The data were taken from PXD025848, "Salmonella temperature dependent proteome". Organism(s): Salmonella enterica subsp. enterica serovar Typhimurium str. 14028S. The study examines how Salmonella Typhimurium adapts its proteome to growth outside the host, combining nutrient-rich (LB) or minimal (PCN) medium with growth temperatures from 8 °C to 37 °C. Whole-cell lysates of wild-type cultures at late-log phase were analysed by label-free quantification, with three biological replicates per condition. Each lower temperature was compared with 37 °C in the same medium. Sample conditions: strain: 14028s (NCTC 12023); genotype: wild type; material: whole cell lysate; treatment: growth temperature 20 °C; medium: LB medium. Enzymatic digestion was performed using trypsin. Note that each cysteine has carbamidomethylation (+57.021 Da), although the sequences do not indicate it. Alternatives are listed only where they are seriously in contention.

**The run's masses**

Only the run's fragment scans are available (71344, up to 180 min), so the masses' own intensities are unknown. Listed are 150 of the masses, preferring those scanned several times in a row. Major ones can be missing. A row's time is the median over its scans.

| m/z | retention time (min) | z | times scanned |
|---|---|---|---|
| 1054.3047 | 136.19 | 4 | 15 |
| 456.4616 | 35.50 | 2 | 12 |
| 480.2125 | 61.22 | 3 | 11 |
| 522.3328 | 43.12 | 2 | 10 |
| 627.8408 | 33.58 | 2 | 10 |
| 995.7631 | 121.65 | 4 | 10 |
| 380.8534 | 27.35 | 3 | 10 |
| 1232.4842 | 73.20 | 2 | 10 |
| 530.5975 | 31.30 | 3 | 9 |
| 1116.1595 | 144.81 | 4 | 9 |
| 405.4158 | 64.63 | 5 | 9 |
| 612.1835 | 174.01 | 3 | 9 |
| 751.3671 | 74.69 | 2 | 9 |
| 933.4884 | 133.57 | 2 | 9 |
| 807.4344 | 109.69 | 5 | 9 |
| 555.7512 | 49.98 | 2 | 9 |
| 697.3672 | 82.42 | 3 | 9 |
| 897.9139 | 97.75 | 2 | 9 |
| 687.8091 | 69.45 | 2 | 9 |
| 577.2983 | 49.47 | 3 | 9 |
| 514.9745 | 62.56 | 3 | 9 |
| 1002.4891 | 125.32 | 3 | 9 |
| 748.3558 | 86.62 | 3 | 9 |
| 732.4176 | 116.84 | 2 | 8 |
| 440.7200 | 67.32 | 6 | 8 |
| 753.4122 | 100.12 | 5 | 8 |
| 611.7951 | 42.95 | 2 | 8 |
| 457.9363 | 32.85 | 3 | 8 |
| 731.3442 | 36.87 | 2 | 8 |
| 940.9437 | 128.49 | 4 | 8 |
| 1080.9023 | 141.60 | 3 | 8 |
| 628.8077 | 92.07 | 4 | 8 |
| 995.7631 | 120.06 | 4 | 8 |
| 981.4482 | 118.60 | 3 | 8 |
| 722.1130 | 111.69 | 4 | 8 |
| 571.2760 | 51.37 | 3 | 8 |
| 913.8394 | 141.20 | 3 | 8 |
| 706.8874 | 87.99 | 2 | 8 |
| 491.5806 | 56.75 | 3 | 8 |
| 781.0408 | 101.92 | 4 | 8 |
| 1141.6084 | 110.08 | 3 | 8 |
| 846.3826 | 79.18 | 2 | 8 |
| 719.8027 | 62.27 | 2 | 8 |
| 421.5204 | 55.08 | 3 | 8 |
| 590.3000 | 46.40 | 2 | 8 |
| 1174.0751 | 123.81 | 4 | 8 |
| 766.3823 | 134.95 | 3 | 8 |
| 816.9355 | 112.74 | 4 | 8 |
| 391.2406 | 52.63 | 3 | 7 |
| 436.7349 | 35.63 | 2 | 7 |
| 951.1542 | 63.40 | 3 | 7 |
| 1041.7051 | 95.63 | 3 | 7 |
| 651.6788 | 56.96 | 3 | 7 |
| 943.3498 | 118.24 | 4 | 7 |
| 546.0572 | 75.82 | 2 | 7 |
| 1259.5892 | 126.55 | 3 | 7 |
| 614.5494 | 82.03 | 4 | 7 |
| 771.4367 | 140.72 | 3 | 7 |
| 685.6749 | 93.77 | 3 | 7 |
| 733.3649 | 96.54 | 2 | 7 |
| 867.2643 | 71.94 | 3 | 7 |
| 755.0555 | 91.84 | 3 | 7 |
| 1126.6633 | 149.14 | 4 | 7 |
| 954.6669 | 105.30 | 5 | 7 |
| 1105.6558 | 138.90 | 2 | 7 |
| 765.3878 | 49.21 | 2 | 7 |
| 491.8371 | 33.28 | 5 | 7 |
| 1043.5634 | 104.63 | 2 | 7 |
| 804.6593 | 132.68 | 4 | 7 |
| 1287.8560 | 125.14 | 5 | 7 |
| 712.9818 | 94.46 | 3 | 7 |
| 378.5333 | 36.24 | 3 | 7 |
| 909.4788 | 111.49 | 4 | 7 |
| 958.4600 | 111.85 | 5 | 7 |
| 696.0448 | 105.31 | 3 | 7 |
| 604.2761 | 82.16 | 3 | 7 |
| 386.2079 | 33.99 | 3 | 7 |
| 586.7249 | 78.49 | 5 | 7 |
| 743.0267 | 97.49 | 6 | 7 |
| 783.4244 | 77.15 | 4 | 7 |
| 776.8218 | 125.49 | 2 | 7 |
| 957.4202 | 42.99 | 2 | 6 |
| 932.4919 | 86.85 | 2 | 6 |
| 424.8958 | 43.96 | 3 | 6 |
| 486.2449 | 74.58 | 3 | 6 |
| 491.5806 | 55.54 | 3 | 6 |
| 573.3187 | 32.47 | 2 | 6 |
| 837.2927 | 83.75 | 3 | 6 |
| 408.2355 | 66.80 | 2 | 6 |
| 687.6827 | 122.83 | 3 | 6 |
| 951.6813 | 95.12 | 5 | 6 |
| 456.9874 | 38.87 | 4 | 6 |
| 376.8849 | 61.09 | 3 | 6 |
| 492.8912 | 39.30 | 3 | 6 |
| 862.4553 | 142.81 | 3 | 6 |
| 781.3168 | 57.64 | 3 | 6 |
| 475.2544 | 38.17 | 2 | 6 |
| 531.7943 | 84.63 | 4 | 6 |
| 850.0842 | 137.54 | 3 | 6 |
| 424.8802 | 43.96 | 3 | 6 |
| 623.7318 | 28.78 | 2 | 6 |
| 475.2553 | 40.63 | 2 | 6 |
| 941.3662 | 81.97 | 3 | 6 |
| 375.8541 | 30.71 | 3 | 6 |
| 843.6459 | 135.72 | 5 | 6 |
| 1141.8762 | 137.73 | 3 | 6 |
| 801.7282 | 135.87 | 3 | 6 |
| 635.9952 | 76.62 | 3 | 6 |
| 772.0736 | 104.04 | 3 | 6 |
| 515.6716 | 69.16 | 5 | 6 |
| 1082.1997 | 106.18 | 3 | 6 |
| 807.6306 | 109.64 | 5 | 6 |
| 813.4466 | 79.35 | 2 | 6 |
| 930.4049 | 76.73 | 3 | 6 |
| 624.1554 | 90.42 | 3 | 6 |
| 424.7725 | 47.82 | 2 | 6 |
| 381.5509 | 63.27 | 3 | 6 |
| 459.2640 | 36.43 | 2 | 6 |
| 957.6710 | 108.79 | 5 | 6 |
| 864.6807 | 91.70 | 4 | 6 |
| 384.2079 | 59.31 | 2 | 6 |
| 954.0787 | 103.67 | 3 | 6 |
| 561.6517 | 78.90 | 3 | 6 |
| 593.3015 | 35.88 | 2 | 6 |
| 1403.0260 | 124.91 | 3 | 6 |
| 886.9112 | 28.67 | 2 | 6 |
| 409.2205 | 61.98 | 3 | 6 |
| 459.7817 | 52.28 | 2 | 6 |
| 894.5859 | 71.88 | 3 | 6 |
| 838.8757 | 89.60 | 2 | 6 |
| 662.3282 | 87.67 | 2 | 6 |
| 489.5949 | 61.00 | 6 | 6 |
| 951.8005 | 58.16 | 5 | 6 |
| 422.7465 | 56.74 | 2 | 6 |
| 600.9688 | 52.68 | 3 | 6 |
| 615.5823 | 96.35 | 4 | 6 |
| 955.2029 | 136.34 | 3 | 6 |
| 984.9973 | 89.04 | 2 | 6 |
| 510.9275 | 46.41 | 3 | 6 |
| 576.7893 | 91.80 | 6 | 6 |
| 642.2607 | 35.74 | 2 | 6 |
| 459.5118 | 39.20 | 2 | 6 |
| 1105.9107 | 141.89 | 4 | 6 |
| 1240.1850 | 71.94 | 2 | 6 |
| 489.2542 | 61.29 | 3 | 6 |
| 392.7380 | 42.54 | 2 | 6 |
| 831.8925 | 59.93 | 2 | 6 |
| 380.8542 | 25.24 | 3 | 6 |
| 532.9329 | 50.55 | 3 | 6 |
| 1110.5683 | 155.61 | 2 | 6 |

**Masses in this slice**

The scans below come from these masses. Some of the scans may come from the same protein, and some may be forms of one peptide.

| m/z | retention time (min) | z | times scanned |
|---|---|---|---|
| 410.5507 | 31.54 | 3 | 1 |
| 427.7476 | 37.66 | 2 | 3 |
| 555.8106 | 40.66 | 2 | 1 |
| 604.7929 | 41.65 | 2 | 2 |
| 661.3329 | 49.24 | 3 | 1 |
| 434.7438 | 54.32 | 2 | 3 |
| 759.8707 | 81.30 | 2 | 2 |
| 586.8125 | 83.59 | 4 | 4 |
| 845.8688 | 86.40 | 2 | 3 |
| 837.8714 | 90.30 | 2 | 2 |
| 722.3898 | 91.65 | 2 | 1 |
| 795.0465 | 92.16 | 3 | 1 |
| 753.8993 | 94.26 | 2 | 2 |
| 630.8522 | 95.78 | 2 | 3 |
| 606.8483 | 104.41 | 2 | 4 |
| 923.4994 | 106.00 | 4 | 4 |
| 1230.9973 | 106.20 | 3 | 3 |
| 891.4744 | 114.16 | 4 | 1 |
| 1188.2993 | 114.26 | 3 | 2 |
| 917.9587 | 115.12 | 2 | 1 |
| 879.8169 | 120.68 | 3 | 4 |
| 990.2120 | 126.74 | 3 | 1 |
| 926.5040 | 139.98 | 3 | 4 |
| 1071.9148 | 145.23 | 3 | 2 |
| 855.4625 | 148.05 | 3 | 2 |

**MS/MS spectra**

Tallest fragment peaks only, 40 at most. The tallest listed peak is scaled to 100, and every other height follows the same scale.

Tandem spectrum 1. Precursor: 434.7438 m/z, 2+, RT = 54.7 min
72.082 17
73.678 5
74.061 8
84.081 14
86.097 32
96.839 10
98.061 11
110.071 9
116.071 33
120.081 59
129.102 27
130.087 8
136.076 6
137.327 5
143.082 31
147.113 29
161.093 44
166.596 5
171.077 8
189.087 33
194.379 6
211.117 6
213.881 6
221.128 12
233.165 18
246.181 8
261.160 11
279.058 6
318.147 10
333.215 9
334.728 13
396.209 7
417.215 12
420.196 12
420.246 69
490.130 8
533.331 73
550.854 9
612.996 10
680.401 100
Sequence: STFISSVK (prob. 99%)
Protein: Maltose operon periplasmic protein (malM, P26478)
Peak assignments:
mz,ion
72.082,immonium V
74.061,immonium T
84.081,immonium K-NH3
86.097,immonium L/I
120.081,immonium F
129.102,y1-H2O
130.087,y1-NH3
147.113,y1
161.093,a2
171.077,b2-H2O
189.087,b2
233.165,internal FI-CO
246.181,y2
261.160,internal FI
318.147,b3-H2O
333.215,y3
420.246,y4
533.331,y5
680.401,y6

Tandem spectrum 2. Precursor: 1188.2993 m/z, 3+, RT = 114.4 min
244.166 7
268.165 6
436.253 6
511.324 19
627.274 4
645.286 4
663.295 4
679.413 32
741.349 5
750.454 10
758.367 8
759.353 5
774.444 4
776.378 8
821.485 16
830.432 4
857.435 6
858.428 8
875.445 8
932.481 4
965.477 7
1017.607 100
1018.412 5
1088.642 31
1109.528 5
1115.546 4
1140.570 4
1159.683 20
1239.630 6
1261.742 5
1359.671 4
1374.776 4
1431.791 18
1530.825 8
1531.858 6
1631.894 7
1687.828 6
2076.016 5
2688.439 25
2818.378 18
Sequence: TNSSSSVLVGPLFGSSGTGPVTVGNTAAPVAAPAPVAPK (prob. 90%)
Protein: Maltose operon periplasmic protein (malM, P26478)
Peak assignments:
mz,ion
244.166,y2
268.165,internal GPL
436.253,internal PVAAP
511.324,y5
645.286,b7-H2O
663.295,b7
679.413,y7
750.454,y8
758.367,b8-H2O
759.353,b8-NH3
776.378,b8
821.485,y9
857.435,b9-H2O
858.428,b9-NH3
875.445,b9
1017.607,y11
1088.642,y12
1159.683,y13
1374.776,y15
1431.791,y16
1631.894,y18
2688.439,y30

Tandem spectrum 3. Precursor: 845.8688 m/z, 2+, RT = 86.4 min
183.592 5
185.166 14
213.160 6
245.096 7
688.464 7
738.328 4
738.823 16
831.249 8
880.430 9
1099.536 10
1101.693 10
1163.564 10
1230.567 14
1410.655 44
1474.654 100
Sequence: SEPM[Oxidation]LNDTESYFNK (prob. 60%) or other (prob. 40%)
Protein: Maltose operon periplasmic protein (malM, P26478), if the peptide is right
Peak assignments:
mz,ion
245.096,internal PM[Oxidation]
1230.567,y10
1410.655,y12-CH4SO
1474.654,y12

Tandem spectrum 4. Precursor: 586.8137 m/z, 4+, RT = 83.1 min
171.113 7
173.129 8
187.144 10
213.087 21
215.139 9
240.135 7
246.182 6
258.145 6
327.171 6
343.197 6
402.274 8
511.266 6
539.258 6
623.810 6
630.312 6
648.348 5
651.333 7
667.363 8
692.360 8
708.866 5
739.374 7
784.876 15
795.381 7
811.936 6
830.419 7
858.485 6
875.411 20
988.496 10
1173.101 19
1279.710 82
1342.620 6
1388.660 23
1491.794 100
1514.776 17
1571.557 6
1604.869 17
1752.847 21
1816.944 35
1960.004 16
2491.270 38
Sequence: GVGNSIPDIPDPVARHTTDGVVK (prob. 90%)
Protein: Maltose operon periplasmic protein (malM, P26478)
Peak assignments:
mz,ion
171.113,internal VA
173.129,y3++
213.087,internal PD
246.182,y2
402.274,y4
1279.710,y12
1491.794,y14
1604.869,y15
1816.944,y17

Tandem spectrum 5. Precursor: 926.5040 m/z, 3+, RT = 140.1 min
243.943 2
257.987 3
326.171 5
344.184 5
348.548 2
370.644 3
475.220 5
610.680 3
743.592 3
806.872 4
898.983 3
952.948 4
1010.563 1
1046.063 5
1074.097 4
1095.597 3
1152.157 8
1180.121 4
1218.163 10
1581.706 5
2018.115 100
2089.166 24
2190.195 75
Sequence: LTEMITAPVEALGYELVGIEFIRGR (prob. 60%) or other (prob. 40%)
Protein: Ribosome maturation factor RimP (rimP, P67218), if the peptide is right
Peak assignments:
mz,ion
326.171,b3-H2O
344.184,b3
475.220,b4
1095.597,y20++
1152.157,y21++
2018.115,y18
2089.166,y19
2190.195,y20

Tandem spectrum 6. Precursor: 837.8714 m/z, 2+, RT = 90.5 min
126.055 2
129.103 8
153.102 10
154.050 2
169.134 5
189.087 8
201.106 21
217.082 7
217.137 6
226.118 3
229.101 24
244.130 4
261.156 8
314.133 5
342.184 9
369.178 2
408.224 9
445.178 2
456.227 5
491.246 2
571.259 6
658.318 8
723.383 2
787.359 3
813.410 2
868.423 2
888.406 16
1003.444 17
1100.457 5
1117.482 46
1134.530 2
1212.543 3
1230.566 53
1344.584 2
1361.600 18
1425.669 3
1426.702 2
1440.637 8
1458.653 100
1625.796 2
Sequence: SEPMLNDTESYFNK (prob. 99%)
Protein: Maltose operon periplasmic protein (malM, P26478)
Peak assignments:
mz,ion
129.103,y1-H2O
189.087,a2
201.106,internal PM-CO
217.082,b2
229.101,internal PM
244.130,y2-NH3
261.156,y2
314.133,b3
342.184,internal PML
408.224,y3
445.178,b4
456.227,internal PMLN
658.318,y5
787.359,y6
888.406,y7
1003.444,y8
1100.457,y9-NH3
1117.482,y9
1212.543,y10-H2O
1230.566,y10
1344.584,y11-NH3
1361.600,y11
1440.637,y12-H2O
1458.653,y12

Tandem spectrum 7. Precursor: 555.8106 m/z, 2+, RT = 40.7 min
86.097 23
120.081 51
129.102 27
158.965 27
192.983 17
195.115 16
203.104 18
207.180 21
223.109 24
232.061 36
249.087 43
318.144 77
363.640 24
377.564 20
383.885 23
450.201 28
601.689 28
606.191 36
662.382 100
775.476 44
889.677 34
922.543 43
Compared with scan 1, the neutral mass is about 242.13 Da heavier. Moved by the same mass: that scan's y4 to 662.382 (y7 here), y5 to 775.476 (y8 here), y6 to 922.543 (y9 here).
Sequence: STFISSVKGKG (prob. 90%)
Protein: Maltose operon periplasmic protein (malM, P26478)
Peak assignments:
mz,ion
86.097,immonium L/I
120.081,immonium F
318.144,b3-H2O
662.382,y7
775.476,y8
922.543,y9

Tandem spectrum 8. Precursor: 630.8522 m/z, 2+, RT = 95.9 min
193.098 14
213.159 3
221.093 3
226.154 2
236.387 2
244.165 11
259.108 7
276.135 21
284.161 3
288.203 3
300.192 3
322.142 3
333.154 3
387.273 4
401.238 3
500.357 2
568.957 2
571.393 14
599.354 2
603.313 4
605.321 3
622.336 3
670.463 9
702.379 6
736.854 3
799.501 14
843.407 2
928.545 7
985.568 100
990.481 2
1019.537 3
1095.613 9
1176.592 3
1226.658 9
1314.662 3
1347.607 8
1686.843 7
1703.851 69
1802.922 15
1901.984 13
Sequence: FQGEEVALVLR (prob. 99%)
Protein: Ribosome maturation factor RimP (rimP, P67218)
Peak assignments:
mz,ion
213.159,internal LV
259.108,b2-NH3
276.135,b2
288.203,y2
333.154,b3
387.273,y3
500.357,y4
571.393,y5
622.336,precursor-NH3++
670.463,y6
799.501,y7
928.545,y8
985.568,y9
1095.613,y10-H2O
Further peaks fit a co-eluting peptide: GYTSLVVVPVGHHSVEDFNAGLPK [z=4] - b2 221.093, y2 244.165, b3 322.142, y6 599.354, y11 1176.592, y16 1703.851, y17 1802.922, y18 1901.984

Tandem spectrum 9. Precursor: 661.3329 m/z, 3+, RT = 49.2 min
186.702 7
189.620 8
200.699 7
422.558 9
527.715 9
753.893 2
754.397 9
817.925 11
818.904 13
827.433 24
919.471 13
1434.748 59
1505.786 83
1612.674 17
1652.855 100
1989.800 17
Sequence: SGGGAFANINRPVSGPTHDK (prob. 60%) or other (prob. 40%)
Protein: Glutathione S-transferase YghU (yghU, A0A0F6B6R0), if the peptide is right
Peak assignments:
mz,ion
817.925,y15-H2O++
919.471,y18++
1434.748,y13
1505.786,y14
1652.855,y15

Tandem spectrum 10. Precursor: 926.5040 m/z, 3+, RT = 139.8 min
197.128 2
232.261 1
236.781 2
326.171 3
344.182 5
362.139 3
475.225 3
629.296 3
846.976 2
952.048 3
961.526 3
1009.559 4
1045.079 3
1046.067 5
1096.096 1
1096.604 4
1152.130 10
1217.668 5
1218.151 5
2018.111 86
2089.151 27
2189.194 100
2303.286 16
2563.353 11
Sequence: LTEMITAPVEALGYELVGIEFIRGR (prob. 90%)
Protein: Ribosome maturation factor RimP (rimP, P67218)
Peak assignments:
mz,ion
197.128,b2-H2O
326.171,b3-H2O
344.182,b3
362.139,internal TEM
475.225,b4
846.976,y15++
1009.559,y18++
1045.079,y19++
1152.130,y21++
1217.668,y22++
2018.111,y18
2089.151,y19
2303.286,y21
2563.353,y23

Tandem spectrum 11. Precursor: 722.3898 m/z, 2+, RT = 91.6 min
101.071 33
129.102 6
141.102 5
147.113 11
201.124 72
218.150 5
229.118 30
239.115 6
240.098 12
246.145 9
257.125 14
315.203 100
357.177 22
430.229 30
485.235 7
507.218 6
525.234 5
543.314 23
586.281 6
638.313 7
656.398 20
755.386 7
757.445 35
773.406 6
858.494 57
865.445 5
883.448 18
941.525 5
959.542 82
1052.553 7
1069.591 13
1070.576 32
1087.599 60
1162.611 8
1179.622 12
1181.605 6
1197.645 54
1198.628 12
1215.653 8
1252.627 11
Sequence: DLQQTTTLLDPAK (prob. 99%)
Protein: Maltose operon periplasmic protein (malM, P26478)
Peak assignments:
mz,ion
101.071,immonium Q
129.102,y1-H2O
147.113,y1
201.124,a2
218.150,y2
229.118,b2
257.125,internal QQ
315.203,y3
357.177,b3
430.229,y4
485.235,b4
543.314,y5
586.281,b5
656.398,y6
757.445,y7
858.494,y8
883.448,b8-H2O
941.525,y9-H2O
959.542,y9
1069.591,y10-H2O
1070.576,y10-NH3
1087.599,y10
1197.645,y11-H2O
1198.628,y11-NH3
1215.653,y11

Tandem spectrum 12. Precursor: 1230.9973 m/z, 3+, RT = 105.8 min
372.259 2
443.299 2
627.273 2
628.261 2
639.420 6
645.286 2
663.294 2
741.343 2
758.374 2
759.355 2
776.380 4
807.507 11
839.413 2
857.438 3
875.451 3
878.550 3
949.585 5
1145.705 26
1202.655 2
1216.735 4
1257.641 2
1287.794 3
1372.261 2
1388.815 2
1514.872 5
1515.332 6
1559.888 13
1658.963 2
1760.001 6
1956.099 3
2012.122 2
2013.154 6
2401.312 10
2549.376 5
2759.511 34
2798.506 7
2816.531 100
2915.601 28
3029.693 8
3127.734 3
Compared with scan 2, the neutral mass is about 128.09 Da heavier. Recurring here: scan 2's b7, b8 and b9. Moved by the same mass: that scan's y2 to 372.259 (y3 here), y5 to 639.420 (y6 here), y7 to 807.507 (y8 here), y8 to 878.550 (y9 here), y9 to 949.585 (y10 here).
Sequence: TNSSSSVLVGPLFGSSGTGPVTVGNTAAPVAAPAPVAPKK (prob. 99%)
Protein: Maltose operon periplasmic protein (malM, P26478)
Peak assignments:
mz,ion
372.259,y3
443.299,y4
639.420,y6
645.286,b7-H2O
663.294,b7
758.374,b8-H2O
759.355,b8-NH3
776.380,b8
807.507,y8
857.438,b9-H2O
875.451,b9
878.550,y9
949.585,y10
1145.705,y12
1216.735,y13
1287.794,y14
1388.815,y15
1559.888,y17
1658.963,y18
1760.001,y19
2013.154,y22
2549.376,y28
2759.511,y30
2798.506,y31-H2O
2816.531,y31
2915.601,y32
3127.734,y34

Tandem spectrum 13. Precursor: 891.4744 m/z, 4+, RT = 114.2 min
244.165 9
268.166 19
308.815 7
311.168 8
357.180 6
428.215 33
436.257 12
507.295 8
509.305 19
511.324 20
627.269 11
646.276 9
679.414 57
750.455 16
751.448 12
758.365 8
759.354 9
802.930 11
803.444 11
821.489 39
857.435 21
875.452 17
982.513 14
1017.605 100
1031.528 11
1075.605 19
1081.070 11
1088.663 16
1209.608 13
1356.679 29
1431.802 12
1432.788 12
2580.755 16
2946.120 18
The same neutral mass as scan 2, at another charge and at about the same time. Recurring here: scan 2's y2, y5, y7, y8, y9, y11, y12 and y16.
Sequence: TNSSSSVLVGPLFGSSGTGPVTVGNTAAPVAAPAPVAPK (prob. 60%) or other (prob. 40%)
Protein: Maltose operon periplasmic protein (malM, P26478), if the peptide is right
Peak assignments:
mz,ion
244.165,y2
268.166,internal GPL
436.257,internal PVAAP
507.295,internal PVAAPA
509.305,y11++
511.324,y5
646.276,b7-NH3
679.414,y7
750.455,y8
758.365,b8-H2O
759.354,b8-NH3
821.489,y9
857.435,b9-H2O
875.452,b9
1017.605,y11
1088.663,y12
1431.802,y16

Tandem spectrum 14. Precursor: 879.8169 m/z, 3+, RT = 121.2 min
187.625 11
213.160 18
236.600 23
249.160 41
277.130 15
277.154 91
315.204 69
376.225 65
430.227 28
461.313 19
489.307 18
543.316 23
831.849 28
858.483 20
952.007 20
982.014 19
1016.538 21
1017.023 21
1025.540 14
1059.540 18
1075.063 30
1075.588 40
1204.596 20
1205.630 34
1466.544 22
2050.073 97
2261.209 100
Against scan 11, this peptide measures about 1193.66 Da heavier. Shared peaks include that scan's y3, y4, y5 and y8.
Sequence: LYVLVFTTEKDLQQTTTLLDPAK (prob. 90%)
Protein: Maltose operon periplasmic protein (malM, P26478)
Peak assignments:
mz,ion
213.160,internal VL
249.160,a2
277.154,b2
315.204,y3
376.225,b3
430.227,y4
461.313,a4
489.307,b4
543.316,y5
858.483,y8
952.007,y17++
1016.538,y18-H2O++
1017.023,y18-NH3++
1025.540,y18++
1075.063,y19++
2050.073,y18

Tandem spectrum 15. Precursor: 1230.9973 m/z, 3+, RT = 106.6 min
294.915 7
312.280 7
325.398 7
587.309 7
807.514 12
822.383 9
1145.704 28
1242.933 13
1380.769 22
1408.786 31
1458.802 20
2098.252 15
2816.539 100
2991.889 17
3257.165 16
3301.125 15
Same precursor as scan 12. Shared peaks include scan 12's y8, y12 and y31.
Sequence: TNSSSSVLVGPLFGSSGTGPVTVGNTAAPVAAPAPVAPKK (prob. 60%) or other (prob. 40%)
Protein: Maltose operon periplasmic protein (malM, P26478), if the peptide is right
Peak assignments:
mz,ion
807.514,y8
1145.704,y12
1408.786,y31++
2816.539,y31

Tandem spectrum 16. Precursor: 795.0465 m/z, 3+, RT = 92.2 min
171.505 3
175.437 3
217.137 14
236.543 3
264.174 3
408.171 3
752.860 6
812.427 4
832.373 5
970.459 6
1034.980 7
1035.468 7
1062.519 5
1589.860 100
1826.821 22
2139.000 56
Sequence: MIAGALYCPTDETLCQDRLR (prob. 60%) or other (prob. 40%)
Protein: Acetyltransferase (maa, A0A0F6AXV1), if the peptide is right
Peak assignments:
mz,ion
217.137,a2
832.373,y13++
970.459,y15++
1826.821,y14
2139.000,y18

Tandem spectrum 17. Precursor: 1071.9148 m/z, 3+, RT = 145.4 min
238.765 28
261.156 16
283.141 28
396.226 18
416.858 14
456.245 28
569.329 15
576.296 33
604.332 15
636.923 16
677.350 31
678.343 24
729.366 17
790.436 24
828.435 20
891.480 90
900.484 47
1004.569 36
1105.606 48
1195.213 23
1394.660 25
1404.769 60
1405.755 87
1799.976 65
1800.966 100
Sequence: LDVAGITGPVAAYSVPANIGELTLTLTSEVNK (prob. 90%)
Protein: Maltose operon periplasmic protein (malM, P26478)
Peak assignments:
mz,ion
261.156,y2
283.141,internal PAN
396.226,internal PANI
456.245,b5
569.329,b6
576.296,y5
677.350,y6
790.436,y7
891.480,y8
900.484,y17++
1004.569,y9
1105.606,y10
1404.769,y13
1799.976,y17
1800.966,y17 M+1

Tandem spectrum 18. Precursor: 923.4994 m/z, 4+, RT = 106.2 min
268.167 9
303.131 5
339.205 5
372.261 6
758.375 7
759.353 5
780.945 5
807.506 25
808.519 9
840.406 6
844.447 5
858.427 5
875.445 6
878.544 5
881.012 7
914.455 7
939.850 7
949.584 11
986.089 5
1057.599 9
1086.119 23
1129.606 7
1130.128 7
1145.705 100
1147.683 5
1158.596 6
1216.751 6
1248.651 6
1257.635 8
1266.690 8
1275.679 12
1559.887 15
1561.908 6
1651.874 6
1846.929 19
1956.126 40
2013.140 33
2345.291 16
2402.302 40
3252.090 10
Same neutral mass as scan 12, at another charge and at about the same time. Shared peaks include scan 12's y3, y8, y9, y10, y12, y13, y17 and y22.
Sequence: TNSSSSVLVGPLFGSSGTGPVTVGNTAAPVAAPAPVAPKK (prob. 90%)
Protein: Maltose operon periplasmic protein (malM, P26478)
Peak assignments:
mz,ion
268.167,internal GPL
303.131,b3
339.205,internal AAPV
372.261,y3
758.375,b8-H2O
759.353,b8-NH3
807.506,y8
858.427,b9-NH3
875.445,b9
878.544,y9
914.455,b10-H2O
949.584,y10
1057.599,y23++
1086.119,y24++
1145.705,y12
1216.751,y13
1266.690,y28-NH3++
1559.887,y17
1956.126,y21
2013.140,y22
2345.291,y26
2402.302,y27

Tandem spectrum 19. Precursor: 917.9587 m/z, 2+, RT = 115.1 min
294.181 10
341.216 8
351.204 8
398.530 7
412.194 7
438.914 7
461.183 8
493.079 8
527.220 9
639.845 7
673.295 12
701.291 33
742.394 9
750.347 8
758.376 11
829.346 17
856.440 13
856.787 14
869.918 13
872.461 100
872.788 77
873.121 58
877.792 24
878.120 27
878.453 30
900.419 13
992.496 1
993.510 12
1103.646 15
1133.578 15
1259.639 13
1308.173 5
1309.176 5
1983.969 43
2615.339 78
Sequence: none found

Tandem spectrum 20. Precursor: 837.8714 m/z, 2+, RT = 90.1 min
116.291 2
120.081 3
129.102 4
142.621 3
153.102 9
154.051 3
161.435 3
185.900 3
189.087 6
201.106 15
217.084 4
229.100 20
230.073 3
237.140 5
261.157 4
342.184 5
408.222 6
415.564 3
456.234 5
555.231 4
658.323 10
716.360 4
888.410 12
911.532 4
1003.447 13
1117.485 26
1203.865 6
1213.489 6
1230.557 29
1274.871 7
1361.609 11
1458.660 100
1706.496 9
Same precursor as scan 6 and at about the same time. Shared peaks include that scan's y3, y5, y7, y8, y9, y10, y11 and y12.
Sequence: SEPMLNDTESYFNK (prob. 99%)
Protein: Maltose operon periplasmic protein (malM, P26478)
Peak assignments:
mz,ion
120.081,immonium F
129.102,y1-H2O
189.087,a2
201.106,internal PM-CO
217.084,b2
229.100,internal PM
261.157,y2
342.184,internal PML
408.222,y3
658.323,y5
888.410,y7
1003.447,y8
1117.485,y9
1230.557,y10
1361.609,y11
1458.660,y12

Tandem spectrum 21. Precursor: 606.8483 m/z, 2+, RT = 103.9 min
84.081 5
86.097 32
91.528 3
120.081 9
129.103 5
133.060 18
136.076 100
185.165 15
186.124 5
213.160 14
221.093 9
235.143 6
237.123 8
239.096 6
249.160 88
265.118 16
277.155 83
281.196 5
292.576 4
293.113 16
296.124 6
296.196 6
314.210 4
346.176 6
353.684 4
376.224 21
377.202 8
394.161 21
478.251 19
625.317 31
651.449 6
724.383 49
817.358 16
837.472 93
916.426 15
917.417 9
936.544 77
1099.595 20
Relative to scan 14, this peptide measures about 1424.75 Da lighter. Shared peaks include scan 14's b2 and b3. Moved by the same mass: scan 14's y18 to 625.317 (y5 here).
Sequence: LYVLVFTTEK (prob. 99%)
Protein: Maltose operon periplasmic protein (malM, P26478)
Peak assignments:
mz,ion
84.081,immonium K-NH3
86.097,immonium L/I
120.081,immonium F
129.103,y1-H2O
136.076,immonium Y
185.165,internal VL-CO
213.160,internal VL
249.160,a2
277.155,b2
376.224,b3
377.202,y3
478.251,y4
625.317,y5
724.383,y6
837.472,y7
936.544,y8
1099.595,y9

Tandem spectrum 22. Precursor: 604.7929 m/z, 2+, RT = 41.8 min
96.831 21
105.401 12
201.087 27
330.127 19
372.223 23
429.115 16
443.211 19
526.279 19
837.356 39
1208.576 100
Sequence: EAELMQNFAR (prob. 30%) or other (prob. 70%)
Protein: ATPase (G0D64_02155, A0A3Z4FWE8), if the peptide is right
Peak assignments:
mz,ion
201.087,b2
330.127,b3
443.211,b4
1208.576,precursor

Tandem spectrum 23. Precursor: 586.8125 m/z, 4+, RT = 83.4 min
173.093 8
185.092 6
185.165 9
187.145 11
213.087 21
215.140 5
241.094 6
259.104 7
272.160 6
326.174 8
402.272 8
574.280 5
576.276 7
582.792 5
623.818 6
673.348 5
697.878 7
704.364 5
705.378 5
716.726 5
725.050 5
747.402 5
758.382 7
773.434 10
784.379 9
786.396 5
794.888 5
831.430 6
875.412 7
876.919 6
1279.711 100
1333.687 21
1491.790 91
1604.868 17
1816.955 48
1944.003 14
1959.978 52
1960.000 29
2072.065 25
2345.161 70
The same precursor as scan 4 and at about the same time. The peaks in common include scan 4's y4, y12, y14, y15 and y17.
Sequence: GVGNSIPDIPDPVARHTTDGVVK (prob. 90%)
Protein: Maltose operon periplasmic protein (malM, P26478)
Peak assignments:
mz,ion
185.092,internal PD-CO
213.087,internal PD
241.094,internal GNS-H2O
259.104,internal GNS
402.272,y4
697.878,y13++
1279.711,y12
1491.790,y14
1604.868,y15
1816.955,y17

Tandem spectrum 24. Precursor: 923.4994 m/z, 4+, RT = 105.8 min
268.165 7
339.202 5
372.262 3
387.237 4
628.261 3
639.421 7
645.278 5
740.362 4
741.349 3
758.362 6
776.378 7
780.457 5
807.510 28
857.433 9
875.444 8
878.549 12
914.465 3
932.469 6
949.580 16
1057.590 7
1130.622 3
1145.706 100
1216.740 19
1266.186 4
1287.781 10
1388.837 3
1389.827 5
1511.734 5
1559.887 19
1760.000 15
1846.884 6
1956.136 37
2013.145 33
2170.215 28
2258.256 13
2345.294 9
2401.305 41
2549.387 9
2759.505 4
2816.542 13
The same precursor as scan 18 and at about the same time. Shared peaks include scan 18's y10, y12, y13, y17, y21, y22, y23++ and y26.
Sequence: TNSSSSVLVGPLFGSSGTGPVTVGNTAAPVAAPAPVAPKK (prob. 99%)
Protein: Maltose operon periplasmic protein (malM, P26478)
Peak assignments:
mz,ion
268.165,internal GPL
339.202,internal AAPV
372.262,y3
639.421,y6
645.278,b7-H2O
758.362,b8-H2O
776.378,b8
780.457,y17++
807.510,y8
857.433,b9-H2O
875.444,b9
878.549,y9
914.465,b10-H2O
932.469,b10
949.580,y10
1057.590,y23++
1145.706,y12
1216.740,y13
1266.186,y28-H2O++
1287.781,y14
1388.837,y15
1559.887,y17
1760.000,y19
1956.136,y21
2013.145,y22
2258.256,y25
2345.294,y26
2549.387,y28
2759.505,y30
2816.542,y31

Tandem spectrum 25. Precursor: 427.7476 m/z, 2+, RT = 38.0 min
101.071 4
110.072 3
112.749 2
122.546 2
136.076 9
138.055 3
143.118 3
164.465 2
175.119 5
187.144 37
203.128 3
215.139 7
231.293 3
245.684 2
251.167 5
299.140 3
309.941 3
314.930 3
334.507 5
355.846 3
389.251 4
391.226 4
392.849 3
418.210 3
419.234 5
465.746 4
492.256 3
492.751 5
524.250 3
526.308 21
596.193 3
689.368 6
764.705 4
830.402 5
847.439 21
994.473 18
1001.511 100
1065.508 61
Sequence: unknown

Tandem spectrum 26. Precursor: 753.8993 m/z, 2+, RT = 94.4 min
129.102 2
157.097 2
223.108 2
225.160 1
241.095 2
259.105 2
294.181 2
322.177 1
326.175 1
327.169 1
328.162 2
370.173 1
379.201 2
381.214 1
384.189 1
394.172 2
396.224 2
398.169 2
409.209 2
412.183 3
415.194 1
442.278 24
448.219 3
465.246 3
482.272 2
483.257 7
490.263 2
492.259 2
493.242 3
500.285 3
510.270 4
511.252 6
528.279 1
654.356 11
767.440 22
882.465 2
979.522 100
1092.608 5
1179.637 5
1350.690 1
Against scan 23, the neutral mass is about 837.44 Da lighter. Moved by the same mass: scan 23's y12 to 442.278 (y4 here), y14 to 654.356 (y6 here), y15 to 767.440 (y7 here), y17 to 979.522 (y9 here).
Sequence: GVGNSIPDIPDPVAR (prob. 99%)
Protein: Maltose operon periplasmic protein (malM, P26478)
Peak assignments:
mz,ion
129.102,a2
157.097,b2
241.095,internal GNS-H2O
259.105,internal GNS
328.162,b4
398.169,b5-NH3
409.209,internal PDPV
415.194,b5
442.278,y4
490.263,y9++
500.285,a6
510.270,b6-H2O
511.252,b6-NH3
528.279,b6
654.356,y6
767.440,y7
882.465,y8
979.522,y9
1092.608,y10
1179.637,y11
1350.690,y13

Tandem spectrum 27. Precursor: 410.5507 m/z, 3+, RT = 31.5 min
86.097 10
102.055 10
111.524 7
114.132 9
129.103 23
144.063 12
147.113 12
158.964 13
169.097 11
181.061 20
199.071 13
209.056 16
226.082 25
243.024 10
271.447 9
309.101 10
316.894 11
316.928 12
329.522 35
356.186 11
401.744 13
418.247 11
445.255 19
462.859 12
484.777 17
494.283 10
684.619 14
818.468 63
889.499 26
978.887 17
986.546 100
Sequence: ENPATAKEIEK (prob. 75%) or other (prob. 25%)
Protein: Protein RecA (recA, P65977), if the peptide is right
Peak assignments:
mz,ion
86.097,immonium L/I
102.055,a1
129.103,y1-H2O
147.113,y1
169.097,internal PA
226.082,b2-H2O
329.522,y9+++
445.255,y8++
484.777,y9-H2O++
818.468,y7
889.499,y8
986.546,y9

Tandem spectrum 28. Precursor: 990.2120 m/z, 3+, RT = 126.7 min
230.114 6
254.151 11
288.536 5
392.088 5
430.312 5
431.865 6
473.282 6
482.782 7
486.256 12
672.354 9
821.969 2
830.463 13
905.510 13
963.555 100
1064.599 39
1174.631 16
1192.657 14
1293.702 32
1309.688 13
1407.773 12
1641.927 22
Sequence: VSDLGLSPTLSAPAPGVLTQTPGTITSFLK (prob. 60%) or other (prob. 40%)
Protein: SPI-1 type 3 secretion system translocon protein SctB (sctB1, D0ZV21), if the peptide is right
Peak assignments:
mz,ion
230.114,internal TQ
254.151,internal PGV
672.354,b7
830.463,y16++
905.510,y18-H2O++
963.555,y9
1064.599,y10
1174.631,y11-H2O
1192.657,y11
1293.702,y12
1309.688,b14
1641.927,y16-H2O

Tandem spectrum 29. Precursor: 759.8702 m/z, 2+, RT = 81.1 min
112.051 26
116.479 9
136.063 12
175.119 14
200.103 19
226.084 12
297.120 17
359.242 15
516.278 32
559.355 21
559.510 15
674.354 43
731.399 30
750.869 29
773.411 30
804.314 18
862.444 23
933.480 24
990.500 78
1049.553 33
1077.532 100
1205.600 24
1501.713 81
Sequence: QANQSGAMGDLSALR (prob. 99%)
Protein: Probable protein adenylyltransferase Fic (fic, P20751)
Peak assignments:
mz,ion
175.119,y1
200.103,b2
297.120,b3-NH3
359.242,y3
559.355,y5
731.399,y7
750.869,precursor-H2O++
862.444,y8
933.480,y9
990.500,y10
1077.532,y11
1205.600,y12

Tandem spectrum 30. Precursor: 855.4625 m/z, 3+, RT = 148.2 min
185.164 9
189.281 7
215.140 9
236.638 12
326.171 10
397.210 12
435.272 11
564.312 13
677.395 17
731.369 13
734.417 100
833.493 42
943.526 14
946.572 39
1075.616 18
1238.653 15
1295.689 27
Sequence: LTEMITAPVEALGYELVGIEFIR (prob. 90%)
Protein: Ribosome maturation factor RimP (rimP, P67218)
Peak assignments:
mz,ion
215.140,b2
326.171,b3-H2O
397.210,internal APVE
435.272,y3
564.312,y4
677.395,y5
734.417,y6
833.493,y7
946.572,y8
1075.616,y9
1295.689,y11

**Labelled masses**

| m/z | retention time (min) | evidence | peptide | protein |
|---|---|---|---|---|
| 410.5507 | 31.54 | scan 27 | ENPATAKEIEK (uncertain) | recA, if the peptide is right |
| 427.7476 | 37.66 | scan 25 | unknown | - |
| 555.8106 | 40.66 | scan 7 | STFISSVKGKG | malM |
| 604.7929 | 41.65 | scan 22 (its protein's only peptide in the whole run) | EAELMQNFAR (only a guess) | ATPase (A0A3Z4FWE8), if the peptide is right (rests on one peptide) |
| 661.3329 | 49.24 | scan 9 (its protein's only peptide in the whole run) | SGGGAFANINRPVSGPTHDK (uncertain) | yghU, if the peptide is right (rests on one peptide) |
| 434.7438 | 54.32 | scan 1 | STFISSVK | malM |
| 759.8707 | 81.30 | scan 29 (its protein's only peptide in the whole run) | QANQSGAMGDLSALR | fic (rests on one peptide) |
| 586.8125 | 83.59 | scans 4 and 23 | GVGNSIPDIPDPVARHTTDGVVK | malM |
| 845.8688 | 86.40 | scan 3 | SEPM[Oxidation]LNDTESYFNK (uncertain) | malM, if the peptide is right |
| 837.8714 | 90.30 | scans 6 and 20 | SEPMLNDTESYFNK | malM |
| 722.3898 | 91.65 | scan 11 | DLQQTTTLLDPAK | malM |
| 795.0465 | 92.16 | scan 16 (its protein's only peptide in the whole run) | MIAGALYCPTDETLCQDRLR (uncertain) | maa, if the peptide is right (rests on one peptide) |
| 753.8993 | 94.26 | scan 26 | GVGNSIPDIPDPVAR | malM |
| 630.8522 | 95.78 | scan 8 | FQGEEVALVLR | rimP |
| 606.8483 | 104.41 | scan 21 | LYVLVFTTEK | malM |
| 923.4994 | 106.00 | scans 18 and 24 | TNSSSSVLVGPLFGSSGTGPVTVGNTAAPVAAPAPVAPKK | malM |
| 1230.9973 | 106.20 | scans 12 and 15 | TNSSSSVLVGPLFGSSGTGPVTVGNTAAPVAAPAPVAPKK | malM |
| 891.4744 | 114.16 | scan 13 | TNSSSSVLVGPLFGSSGTGPVTVGNTAAPVAAPAPVAPK (uncertain) | malM, if the peptide is right |
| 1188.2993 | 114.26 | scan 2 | TNSSSSVLVGPLFGSSGTGPVTVGNTAAPVAAPAPVAPK | malM |
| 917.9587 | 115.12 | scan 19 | unknown | - |
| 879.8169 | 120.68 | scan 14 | LYVLVFTTEKDLQQTTTLLDPAK | malM |
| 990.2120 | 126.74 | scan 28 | VSDLGLSPTLSAPAPGVLTQTPGTITSFLK (uncertain) | sctB1, if the peptide is right |
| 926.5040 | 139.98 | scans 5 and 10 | LTEMITAPVEALGYELVGIEFIRGR | rimP |
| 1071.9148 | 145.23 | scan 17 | LDVAGITGPVAAYSVPANIGELTLTLTSEVNK | malM |
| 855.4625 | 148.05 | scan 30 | LTEMITAPVEALGYELVGIEFIR | rimP |

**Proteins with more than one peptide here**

- Scans 1, 2, 4, 6, 7, 11, 12, 14, 17, 18, 20, 21, 23, 24 and 26: 11 peptides of Maltose operon periplasmic protein (malM, P26478). These scans cover residues 71-102, 157-179, 184-206, 211-264 and 295-305 of its 305 residues. Scans 3, 13 and 15 may belong here too.
- Scans 8, 10 and 30: 3 peptides of Ribosome maturation factor RimP (rimP, P67218). These scans cover residues 10-34 and 96-106 of its 152 residues. Scan 5 may belong here too.